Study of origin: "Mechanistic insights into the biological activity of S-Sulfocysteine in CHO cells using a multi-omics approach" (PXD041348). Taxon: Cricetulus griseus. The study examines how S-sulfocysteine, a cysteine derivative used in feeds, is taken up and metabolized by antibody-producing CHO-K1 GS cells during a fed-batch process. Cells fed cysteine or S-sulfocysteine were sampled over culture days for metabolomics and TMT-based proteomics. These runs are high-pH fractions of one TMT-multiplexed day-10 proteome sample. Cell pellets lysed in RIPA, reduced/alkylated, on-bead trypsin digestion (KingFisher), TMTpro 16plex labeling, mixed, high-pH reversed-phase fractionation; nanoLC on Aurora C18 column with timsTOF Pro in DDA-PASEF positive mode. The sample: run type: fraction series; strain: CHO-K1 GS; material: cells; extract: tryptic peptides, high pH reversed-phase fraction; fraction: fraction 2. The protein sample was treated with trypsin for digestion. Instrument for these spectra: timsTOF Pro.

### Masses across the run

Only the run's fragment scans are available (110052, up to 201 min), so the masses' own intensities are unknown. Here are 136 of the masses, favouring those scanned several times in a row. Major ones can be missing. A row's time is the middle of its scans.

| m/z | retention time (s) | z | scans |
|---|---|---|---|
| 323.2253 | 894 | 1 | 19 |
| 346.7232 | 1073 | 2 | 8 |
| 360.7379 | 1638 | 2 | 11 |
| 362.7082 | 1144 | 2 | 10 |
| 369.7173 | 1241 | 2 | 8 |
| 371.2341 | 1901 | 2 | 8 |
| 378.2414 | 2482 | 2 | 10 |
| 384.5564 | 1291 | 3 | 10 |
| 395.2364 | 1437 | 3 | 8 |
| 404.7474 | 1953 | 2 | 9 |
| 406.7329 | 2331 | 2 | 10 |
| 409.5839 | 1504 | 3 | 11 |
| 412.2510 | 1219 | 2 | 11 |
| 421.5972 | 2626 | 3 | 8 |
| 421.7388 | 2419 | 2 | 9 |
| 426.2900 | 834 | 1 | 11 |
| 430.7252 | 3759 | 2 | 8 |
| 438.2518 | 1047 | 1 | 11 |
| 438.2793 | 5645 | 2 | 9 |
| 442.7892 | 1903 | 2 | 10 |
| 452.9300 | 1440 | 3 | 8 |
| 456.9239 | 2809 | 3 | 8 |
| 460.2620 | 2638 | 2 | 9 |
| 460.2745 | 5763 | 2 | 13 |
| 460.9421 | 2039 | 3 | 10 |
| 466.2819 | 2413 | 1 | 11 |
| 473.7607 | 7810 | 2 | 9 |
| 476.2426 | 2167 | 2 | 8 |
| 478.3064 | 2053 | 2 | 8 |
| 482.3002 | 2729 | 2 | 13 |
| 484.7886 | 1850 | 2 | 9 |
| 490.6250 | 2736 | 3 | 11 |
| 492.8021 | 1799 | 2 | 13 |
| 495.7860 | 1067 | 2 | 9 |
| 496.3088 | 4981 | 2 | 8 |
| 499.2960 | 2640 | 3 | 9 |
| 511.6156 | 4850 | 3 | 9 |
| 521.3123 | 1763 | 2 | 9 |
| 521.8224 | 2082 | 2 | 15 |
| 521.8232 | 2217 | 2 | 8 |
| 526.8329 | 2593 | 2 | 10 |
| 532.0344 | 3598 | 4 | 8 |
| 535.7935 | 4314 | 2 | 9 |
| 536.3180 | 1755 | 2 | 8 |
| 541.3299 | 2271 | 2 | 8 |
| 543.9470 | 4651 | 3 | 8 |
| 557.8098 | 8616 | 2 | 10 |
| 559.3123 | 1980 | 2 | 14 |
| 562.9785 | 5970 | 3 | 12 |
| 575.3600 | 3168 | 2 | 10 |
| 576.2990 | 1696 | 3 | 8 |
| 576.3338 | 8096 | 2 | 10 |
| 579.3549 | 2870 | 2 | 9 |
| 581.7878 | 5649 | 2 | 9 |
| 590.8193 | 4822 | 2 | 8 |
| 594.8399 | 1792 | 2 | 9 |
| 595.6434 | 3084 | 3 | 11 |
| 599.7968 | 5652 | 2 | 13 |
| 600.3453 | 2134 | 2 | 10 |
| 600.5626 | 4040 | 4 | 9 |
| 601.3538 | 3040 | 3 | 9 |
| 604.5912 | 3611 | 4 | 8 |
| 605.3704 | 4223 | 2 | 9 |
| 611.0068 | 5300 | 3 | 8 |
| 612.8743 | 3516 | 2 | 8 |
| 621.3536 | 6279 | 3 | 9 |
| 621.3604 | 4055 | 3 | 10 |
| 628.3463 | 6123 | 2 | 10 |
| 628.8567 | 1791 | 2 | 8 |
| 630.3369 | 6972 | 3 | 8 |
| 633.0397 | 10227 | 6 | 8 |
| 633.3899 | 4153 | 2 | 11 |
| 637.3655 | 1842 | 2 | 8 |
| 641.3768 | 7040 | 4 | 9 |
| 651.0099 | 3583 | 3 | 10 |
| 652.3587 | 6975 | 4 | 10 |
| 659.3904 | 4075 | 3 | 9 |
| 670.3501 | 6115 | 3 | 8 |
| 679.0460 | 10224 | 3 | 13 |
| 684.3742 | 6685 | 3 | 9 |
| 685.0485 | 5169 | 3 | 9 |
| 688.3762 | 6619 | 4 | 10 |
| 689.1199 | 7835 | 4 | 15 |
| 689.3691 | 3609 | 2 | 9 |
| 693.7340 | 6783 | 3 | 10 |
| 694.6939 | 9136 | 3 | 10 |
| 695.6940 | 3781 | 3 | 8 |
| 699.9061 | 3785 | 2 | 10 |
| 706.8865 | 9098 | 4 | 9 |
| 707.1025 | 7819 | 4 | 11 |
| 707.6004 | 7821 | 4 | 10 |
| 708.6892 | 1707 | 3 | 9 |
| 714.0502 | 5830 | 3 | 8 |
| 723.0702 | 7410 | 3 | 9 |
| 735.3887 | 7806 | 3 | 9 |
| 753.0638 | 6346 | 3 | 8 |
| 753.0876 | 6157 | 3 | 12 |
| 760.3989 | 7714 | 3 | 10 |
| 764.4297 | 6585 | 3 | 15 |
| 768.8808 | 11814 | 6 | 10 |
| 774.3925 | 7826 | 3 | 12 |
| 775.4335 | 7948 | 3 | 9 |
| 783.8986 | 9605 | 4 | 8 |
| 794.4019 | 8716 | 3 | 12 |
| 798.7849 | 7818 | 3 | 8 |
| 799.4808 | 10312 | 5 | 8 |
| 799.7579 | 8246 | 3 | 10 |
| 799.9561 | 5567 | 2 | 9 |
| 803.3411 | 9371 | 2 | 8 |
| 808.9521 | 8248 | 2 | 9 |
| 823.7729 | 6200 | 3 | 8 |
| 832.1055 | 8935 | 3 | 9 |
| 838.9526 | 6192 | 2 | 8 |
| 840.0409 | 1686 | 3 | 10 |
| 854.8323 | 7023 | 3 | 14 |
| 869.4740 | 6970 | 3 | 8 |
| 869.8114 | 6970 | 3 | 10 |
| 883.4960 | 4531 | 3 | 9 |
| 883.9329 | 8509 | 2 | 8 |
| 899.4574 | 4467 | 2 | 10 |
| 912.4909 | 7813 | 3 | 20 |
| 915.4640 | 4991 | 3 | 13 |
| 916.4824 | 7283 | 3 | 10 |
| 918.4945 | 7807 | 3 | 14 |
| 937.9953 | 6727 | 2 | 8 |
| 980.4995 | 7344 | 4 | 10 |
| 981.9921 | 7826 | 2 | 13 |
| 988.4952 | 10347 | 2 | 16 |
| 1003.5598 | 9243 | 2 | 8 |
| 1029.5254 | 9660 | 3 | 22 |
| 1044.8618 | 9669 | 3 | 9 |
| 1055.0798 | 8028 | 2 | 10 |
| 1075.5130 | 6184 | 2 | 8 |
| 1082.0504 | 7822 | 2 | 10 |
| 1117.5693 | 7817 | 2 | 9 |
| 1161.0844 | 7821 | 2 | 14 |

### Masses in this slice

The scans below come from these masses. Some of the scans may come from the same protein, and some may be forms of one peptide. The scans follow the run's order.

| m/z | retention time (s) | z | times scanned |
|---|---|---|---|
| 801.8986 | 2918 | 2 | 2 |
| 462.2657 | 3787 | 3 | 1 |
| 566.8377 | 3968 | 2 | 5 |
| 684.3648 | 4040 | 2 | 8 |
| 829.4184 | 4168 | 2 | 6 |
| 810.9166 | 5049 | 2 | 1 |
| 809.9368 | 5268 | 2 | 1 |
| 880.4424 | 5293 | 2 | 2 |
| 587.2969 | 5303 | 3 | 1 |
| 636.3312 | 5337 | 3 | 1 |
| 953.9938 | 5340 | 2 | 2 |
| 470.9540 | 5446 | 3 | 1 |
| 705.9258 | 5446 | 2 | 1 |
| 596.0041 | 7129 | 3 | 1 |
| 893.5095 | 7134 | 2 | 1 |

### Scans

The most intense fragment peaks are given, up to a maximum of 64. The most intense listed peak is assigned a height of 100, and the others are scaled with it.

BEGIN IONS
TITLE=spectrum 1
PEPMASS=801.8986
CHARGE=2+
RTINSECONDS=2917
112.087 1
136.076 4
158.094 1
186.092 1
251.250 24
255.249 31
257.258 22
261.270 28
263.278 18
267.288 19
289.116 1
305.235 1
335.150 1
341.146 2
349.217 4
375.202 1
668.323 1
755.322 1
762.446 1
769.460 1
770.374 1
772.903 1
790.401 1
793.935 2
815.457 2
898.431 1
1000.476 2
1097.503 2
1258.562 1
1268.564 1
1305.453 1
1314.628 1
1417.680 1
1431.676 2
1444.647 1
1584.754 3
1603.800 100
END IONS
Labelled peaks:
y8 898.43
y1-NH3 158.09
imm. R-NH3 112.09
imm. Y 136.08
Matches: {"[+304.2071]-SPDTTSPSYSTR": "60%"}
Source protein: Trafficking protein particle complex subunit 12 (Trappc12, G3I3C3), if the peptide is right

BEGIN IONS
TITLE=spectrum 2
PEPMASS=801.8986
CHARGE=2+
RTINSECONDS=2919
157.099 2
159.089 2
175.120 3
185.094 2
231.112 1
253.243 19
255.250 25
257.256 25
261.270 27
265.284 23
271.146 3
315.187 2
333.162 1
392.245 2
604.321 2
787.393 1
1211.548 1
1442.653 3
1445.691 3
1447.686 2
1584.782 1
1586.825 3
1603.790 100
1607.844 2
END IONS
Labelled peaks:
y1 175.12
y11 1211.55
b1 392.25
b3 604.32
Matches: {"[+304.2071]-SPDTTSPSYSTR": "90%"}
Source protein: Trafficking protein particle complex subunit 12 (Trappc12, G3I3C3)

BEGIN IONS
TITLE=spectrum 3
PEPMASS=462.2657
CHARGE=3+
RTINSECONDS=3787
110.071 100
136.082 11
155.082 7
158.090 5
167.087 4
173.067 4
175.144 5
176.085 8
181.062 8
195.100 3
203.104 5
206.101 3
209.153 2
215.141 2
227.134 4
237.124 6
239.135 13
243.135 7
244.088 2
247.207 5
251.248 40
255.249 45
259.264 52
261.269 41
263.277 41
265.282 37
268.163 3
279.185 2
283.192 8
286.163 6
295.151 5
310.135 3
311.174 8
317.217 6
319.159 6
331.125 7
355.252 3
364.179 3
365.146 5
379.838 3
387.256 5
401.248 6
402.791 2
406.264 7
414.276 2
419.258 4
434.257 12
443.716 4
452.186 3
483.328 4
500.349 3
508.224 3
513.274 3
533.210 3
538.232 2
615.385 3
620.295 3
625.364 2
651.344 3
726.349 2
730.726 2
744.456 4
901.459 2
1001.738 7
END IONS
Labelled peaks: -
Matches: not identified

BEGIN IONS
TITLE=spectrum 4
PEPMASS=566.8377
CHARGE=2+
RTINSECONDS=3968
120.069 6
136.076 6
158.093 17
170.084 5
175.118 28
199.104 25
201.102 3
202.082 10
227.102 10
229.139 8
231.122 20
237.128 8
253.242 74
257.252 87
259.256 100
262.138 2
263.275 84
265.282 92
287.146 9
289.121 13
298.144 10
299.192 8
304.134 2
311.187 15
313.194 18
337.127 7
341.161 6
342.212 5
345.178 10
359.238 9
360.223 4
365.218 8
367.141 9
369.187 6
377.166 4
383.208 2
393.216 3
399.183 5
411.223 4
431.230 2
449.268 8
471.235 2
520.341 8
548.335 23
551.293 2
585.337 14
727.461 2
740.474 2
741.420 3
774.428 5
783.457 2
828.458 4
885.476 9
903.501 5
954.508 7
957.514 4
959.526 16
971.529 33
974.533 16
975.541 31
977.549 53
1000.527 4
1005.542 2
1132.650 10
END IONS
Labelled peaks:
y1 175.12
y3 359.24
y5 585.34
y7 741.42
b2 449.27
b3 548.34
b5 774.43
y1-NH3 158.09
y3-NH3 342.21
a3 520.34
Matches: {"[+304.2071]-SGVPEALR": "90%"}
Source protein: Rab GTPase-activating protein 1 (Rabgap1, A0A8C2LMG0)

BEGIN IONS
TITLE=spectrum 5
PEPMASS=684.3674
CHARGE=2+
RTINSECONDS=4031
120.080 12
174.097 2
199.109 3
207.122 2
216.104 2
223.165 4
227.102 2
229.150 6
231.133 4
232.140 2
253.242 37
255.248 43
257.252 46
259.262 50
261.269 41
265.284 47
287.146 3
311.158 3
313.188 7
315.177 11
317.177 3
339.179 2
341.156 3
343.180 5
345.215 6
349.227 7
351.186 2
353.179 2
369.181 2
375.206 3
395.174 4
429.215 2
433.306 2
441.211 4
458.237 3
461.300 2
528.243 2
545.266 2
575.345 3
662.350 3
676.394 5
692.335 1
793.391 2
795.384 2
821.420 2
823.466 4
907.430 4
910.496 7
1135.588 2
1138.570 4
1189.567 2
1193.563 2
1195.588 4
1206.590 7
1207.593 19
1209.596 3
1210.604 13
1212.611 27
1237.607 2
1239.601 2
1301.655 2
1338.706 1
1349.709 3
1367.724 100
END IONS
Labelled peaks:
y2 232.14
y4 458.24
y5 545.27
y6 692.34
y7 793.39
y8 907.43
b2 461.30
b3 575.35
b4 676.39
b5 823.47
b6 910.50
y4-NH3 441.21
y5-NH3 528.24
a2 433.31
precursor 1367.72
imm. F 120.08
Matches: {"[+304.2071]-GVNTFSPEGR": "90%"}
Source protein: Myosin-binding protein H-like (I79_019395, G3I7A8)

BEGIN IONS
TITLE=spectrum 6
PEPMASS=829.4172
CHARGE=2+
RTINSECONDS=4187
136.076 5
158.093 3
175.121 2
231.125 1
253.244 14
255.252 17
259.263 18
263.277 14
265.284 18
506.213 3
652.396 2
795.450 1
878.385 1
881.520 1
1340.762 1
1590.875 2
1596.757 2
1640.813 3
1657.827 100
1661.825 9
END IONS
Labelled peaks:
y1 175.12
y4 506.21
y8 878.39
b3 652.40
b5 881.52
y1-NH3 158.09
imm. Y 136.08
Matches: {"[+304.2071]-ALYQTGVDNC[+57.0215]GR": "90%"}
Source protein: Ganglioside-induced differentiation-associated protein 2 (H671_1g2041, A0A061ILA6)

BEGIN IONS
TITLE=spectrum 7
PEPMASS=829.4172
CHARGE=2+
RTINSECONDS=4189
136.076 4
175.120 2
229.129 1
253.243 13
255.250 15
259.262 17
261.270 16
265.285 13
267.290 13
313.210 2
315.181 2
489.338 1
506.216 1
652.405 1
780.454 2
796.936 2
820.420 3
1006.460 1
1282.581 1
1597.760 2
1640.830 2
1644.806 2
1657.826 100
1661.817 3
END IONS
The same precursor as scan 6 and at about the same time. Shared peaks include that scan's b3, y1 and y4.
Labelled peaks:
y1 175.12
y4 506.22
y11 1282.58
b2 489.34
b3 652.41
b4 780.45
precursor-H2O^2+ 820.42
precursor 1657.83
imm. Y 136.08
Matches: {"[+304.2071]-ALYQTGVDNC[+57.0215]GR": "90%"}
Source protein: Ganglioside-induced differentiation-associated protein 2 (H671_1g2041, A0A061ILA6)

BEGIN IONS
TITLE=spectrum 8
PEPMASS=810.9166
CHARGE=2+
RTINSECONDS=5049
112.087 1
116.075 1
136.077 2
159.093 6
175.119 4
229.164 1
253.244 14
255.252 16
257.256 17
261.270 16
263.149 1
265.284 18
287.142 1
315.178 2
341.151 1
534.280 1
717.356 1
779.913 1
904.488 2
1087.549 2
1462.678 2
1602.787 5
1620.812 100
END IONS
Labelled peaks:
y1 175.12
y6 717.36
y9 1087.55
b2 534.28
b5 904.49
imm. R-NH3 112.09
imm. W 159.09
Matches: {"[+304.2071]-NDAWLPSQETR": "90%"}
Source protein: Trafficking protein particle complex subunit 12 (Trappc12, G3I3C3)

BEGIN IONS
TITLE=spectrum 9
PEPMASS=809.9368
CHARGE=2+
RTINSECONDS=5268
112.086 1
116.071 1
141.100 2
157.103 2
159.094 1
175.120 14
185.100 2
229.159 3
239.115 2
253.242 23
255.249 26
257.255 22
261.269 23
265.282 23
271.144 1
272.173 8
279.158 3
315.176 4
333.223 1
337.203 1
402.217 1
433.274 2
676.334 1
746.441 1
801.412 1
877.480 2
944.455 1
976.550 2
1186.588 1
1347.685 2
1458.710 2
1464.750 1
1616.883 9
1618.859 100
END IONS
Labelled peaks:
y1 175.12
y2 272.17
y8 944.46
y10 1186.59
b1 433.27
b4 746.44
b5 877.48
b6 976.55
b9 1347.69
precursor-NH3^2+ 801.41
precursor 1618.86
imm. R-NH3 112.09
Matches: {"[+304.2071]-QLEAMVQQDPR": "90%"}
Source protein: Trafficking protein particle complex subunit 12 (Trappc12, G3I3C3)

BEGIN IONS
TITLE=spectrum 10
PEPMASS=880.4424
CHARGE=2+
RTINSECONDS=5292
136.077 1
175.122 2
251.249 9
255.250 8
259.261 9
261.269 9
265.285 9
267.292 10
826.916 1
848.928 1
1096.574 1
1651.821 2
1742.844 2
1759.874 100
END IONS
Labelled peaks:
y1 175.12
b6 1096.57
precursor 1759.87
imm. Y 136.08
Matches: {"[+304.2071]-YC[+57.0215]QQVLC[+57.0215]ETVR": "60%"}
Source protein: Cytochrome P450 20A1 isoform X3 (LOC100768685, A0A9J7F765), if the peptide is right

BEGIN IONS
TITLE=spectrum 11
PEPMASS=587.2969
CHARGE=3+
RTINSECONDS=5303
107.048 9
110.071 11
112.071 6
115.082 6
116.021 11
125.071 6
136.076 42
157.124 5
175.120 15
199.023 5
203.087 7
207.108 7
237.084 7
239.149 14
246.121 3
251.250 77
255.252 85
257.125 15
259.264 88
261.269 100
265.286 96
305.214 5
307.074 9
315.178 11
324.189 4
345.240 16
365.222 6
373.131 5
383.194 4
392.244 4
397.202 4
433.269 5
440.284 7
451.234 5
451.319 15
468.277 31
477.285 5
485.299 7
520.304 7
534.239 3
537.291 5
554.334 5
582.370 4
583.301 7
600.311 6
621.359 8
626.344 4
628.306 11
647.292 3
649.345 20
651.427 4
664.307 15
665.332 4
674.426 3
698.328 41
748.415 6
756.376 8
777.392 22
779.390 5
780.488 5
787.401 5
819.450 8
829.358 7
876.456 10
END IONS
Labelled peaks:
y1 175.12
y5 664.31
y6 777.39
y7 876.46
b1 468.28
b2 628.31
b3 756.38
a1 440.28
a2 600.31
imm. Y 136.08
tag ion 305.21
Matches: {"[+304.2071]-YC[+57.0215]QQVLC[+57.0215]ETVR": "99%"}
Source protein: Cytochrome P450 20A1 isoform X3 (LOC100768685, A0A9J7F765)

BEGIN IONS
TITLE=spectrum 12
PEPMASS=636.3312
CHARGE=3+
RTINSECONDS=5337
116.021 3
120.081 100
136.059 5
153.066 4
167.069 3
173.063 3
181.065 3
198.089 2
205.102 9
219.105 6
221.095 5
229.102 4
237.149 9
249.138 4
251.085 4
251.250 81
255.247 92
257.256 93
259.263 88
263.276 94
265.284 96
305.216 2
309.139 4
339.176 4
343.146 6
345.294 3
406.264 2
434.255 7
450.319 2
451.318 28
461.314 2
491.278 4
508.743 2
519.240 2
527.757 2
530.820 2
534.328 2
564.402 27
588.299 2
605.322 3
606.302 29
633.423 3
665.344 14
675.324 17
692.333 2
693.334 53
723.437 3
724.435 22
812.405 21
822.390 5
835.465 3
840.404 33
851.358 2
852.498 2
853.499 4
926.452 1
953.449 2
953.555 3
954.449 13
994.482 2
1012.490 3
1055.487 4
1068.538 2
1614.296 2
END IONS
Labelled peaks:
y1 451.32
y2 564.40
y3 724.44
y4 852.50
b1 434.26
b2 491.28
b3 606.30
b4 693.33
b5 840.40
b6 954.45
b7 1055.49
y4-NH3 835.47
b3-H2O 588.30
b4-H2O 675.32
b5-H2O 822.39
a1 406.26
a4 665.34
a5 812.41
a6 926.45
imm. F 120.08
tag ion 305.22
Matches: {"[+304.2071]-EGDSFNTQC[+57.0215]LK[+304.2071]": "99%"}
Source protein: Trafficking protein particle complex subunit 12 (Trappc12, G3I3C3)

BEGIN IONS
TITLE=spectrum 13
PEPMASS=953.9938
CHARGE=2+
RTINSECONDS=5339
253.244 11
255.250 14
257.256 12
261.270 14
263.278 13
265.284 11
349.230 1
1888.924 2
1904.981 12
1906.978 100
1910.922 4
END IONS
Labelled peaks:
precursor 1906.98
Matches: {"[+304.2071]-EGDSFNTQC[+57.0215]LK[+304.2071]": "60%"}
Source protein: Trafficking protein particle complex subunit 12 (Trappc12, G3I3C3), if the peptide is right

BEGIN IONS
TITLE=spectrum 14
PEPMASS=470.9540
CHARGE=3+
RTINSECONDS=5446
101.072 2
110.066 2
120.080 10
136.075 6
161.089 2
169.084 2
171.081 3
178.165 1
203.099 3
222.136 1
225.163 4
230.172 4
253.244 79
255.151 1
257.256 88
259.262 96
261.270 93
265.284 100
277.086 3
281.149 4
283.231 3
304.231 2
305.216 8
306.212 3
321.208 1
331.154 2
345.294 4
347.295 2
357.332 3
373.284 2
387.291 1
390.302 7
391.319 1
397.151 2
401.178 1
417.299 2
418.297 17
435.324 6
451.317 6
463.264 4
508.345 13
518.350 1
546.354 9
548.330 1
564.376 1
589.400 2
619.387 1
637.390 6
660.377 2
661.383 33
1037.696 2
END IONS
Labelled peaks:
y1 451.32
y2 508.35
y3 637.39
b1 418.30
b2 546.35
b3 661.38
a1 390.30
imm. Q 101.07
tag ion 305.22
Matches: {"[+304.2071]-LQDIEGK[+304.2071]": "90%"}
Source protein: Cytochrome P450 20A1 isoform X3 (LOC100768685, A0A9J7F765)

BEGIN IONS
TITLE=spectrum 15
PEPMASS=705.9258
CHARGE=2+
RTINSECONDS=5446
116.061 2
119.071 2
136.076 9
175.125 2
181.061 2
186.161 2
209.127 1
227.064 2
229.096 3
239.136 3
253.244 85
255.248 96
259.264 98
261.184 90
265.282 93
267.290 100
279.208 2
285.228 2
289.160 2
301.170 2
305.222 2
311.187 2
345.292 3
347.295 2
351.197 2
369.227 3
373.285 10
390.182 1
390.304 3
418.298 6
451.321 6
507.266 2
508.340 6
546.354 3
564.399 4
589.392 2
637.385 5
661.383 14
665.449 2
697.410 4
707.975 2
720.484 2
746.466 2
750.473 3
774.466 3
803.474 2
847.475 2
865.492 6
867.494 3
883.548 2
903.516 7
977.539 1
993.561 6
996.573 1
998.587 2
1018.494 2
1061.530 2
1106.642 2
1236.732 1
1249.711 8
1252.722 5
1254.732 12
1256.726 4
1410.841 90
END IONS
Same neutral mass as scan 14, at another charge and at about the same time. The peaks in common include scan 14's b1, b2, b3, y1, y2 and y3.
Labelled peaks:
y1 451.32
y2 508.34
y3 637.39
y4 750.47
y5 865.49
y6 993.56
b1 418.30
b2 546.35
b3 661.38
b4 774.47
b5 903.52
y5-H2O 847.48
a1 390.30
precursor-NH3^2+ 697.41
precursor 1410.84
Matches: {"[+304.2071]-LQDIEGK[+304.2071]": "90%"}
Source protein: Cytochrome P450 20A1 isoform X3 (LOC100768685, A0A9J7F765)

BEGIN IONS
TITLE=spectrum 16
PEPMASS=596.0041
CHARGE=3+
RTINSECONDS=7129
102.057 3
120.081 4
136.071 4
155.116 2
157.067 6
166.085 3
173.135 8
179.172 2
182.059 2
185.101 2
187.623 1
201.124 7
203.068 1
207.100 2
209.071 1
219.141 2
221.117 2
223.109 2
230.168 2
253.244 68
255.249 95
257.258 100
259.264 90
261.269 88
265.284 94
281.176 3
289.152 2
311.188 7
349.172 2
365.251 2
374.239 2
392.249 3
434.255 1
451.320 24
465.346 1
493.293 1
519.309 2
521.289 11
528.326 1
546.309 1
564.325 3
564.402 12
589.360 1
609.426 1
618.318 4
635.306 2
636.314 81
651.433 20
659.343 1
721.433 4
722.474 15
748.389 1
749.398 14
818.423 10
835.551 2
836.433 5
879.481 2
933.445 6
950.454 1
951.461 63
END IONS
Labelled peaks:
y1 451.32
y2 564.40
y3 651.43
y4 722.47
y5 835.55
y7^2+ 519.31
b1 392.25
b2 521.29
b3 636.31
b4 749.40
b5 836.43
b6 951.46
b5-H2O 818.42
b6-H2O 933.45
a2 493.29
Matches: {"[+304.2071]-SEDLSDIASLK[+304.2071]": "99%"}
Source protein: Ganglioside-induced differentiation-associated protein 2 (H671_1g2041, A0A061ILA6)

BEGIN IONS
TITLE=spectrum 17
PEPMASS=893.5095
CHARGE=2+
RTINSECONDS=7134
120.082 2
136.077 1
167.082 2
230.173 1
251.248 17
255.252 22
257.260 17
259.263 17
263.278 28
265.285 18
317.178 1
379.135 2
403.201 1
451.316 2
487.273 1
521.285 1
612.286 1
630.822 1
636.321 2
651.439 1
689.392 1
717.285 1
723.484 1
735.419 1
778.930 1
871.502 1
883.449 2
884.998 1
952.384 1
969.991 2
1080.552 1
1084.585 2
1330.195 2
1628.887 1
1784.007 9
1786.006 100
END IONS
The same neutral mass as scan 16, at another charge and at about the same time. The peaks in common include scan 16's b2, b3, y1 and y3.
Labelled peaks:
y1 451.32
y3 651.44
b2 521.29
b3 636.32
precursor-NH3^2+ 885.00
precursor 1786.01
Matches: {"[+304.2071]-SEDLSDIASLK[+304.2071]": "90%"}
Source protein: Ganglioside-induced differentiation-associated protein 2 (H671_1g2041, A0A061ILA6)

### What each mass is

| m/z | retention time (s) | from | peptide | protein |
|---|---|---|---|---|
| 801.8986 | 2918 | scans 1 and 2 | [+304.2071]-SPDTTSPSYSTR | Trappc12 |
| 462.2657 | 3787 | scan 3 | unassigned | - |
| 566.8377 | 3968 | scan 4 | [+304.2071]-SGVPEALR | Rabgap1 |
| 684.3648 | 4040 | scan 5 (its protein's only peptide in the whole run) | [+304.2071]-GVNTFSPEGR | Myosin-binding protein H-like (G3I7A8) (rests on one peptide) |
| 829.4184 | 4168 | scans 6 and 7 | [+304.2071]-ALYQTGVDNC[+57.0215]GR | Ganglioside-induced differentiation-associated protein 2 (A0A061ILA6) |
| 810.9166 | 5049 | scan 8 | [+304.2071]-NDAWLPSQETR | Trappc12 |
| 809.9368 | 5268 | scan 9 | [+304.2071]-QLEAMVQQDPR | Trappc12 |
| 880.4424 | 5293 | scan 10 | [+304.2071]-YC[+57.0215]QQVLC[+57.0215]ETVR (uncertain) | Cytochrome P450 20A1 isoform X3 (A0A9J7F765), if the peptide is right |
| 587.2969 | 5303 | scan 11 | [+304.2071]-YC[+57.0215]QQVLC[+57.0215]ETVR | Cytochrome P450 20A1 isoform X3 (A0A9J7F765) |
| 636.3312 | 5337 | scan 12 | [+304.2071]-EGDSFNTQC[+57.0215]LK[+304.2071] | Trappc12 |
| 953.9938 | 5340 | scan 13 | [+304.2071]-EGDSFNTQC[+57.0215]LK[+304.2071] (uncertain) | Trappc12, if the peptide is right |
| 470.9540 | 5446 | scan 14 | [+304.2071]-LQDIEGK[+304.2071] | Cytochrome P450 20A1 isoform X3 (A0A9J7F765) |
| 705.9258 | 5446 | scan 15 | [+304.2071]-LQDIEGK[+304.2071] | Cytochrome P450 20A1 isoform X3 (A0A9J7F765) |
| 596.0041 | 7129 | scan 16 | [+304.2071]-SEDLSDIASLK[+304.2071] | Ganglioside-induced differentiation-associated protein 2 (A0A061ILA6) |
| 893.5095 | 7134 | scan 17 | [+304.2071]-SEDLSDIASLK[+304.2071] | Ganglioside-induced differentiation-associated protein 2 (A0A061ILA6) |

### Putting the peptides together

- Scans 2, 8, 9 and 12: 4 peptides of Trafficking protein particle complex subunit 12 (Trappc12, G3I3C3). These scans cover residues 309-320, 369-379, 738-748 and 785-795 of its 797 residues. Scans 1 and 13 may belong here too.
- Scans 6, 7, 16 and 17: 2 peptides of Ganglioside-induced differentiation-associated protein 2 (H671_1g2041, A0A061ILA6). These scans cover residues 311-333 of its 533 residues.
- Scans 11, 14 and 15: 2 peptides of Cytochrome P450 20A1 isoform X3 (LOC100768685, A0A9J7F765). These scans cover residues 333-343 and 354-360 of its 470 residues. Scan 10 may belong here too.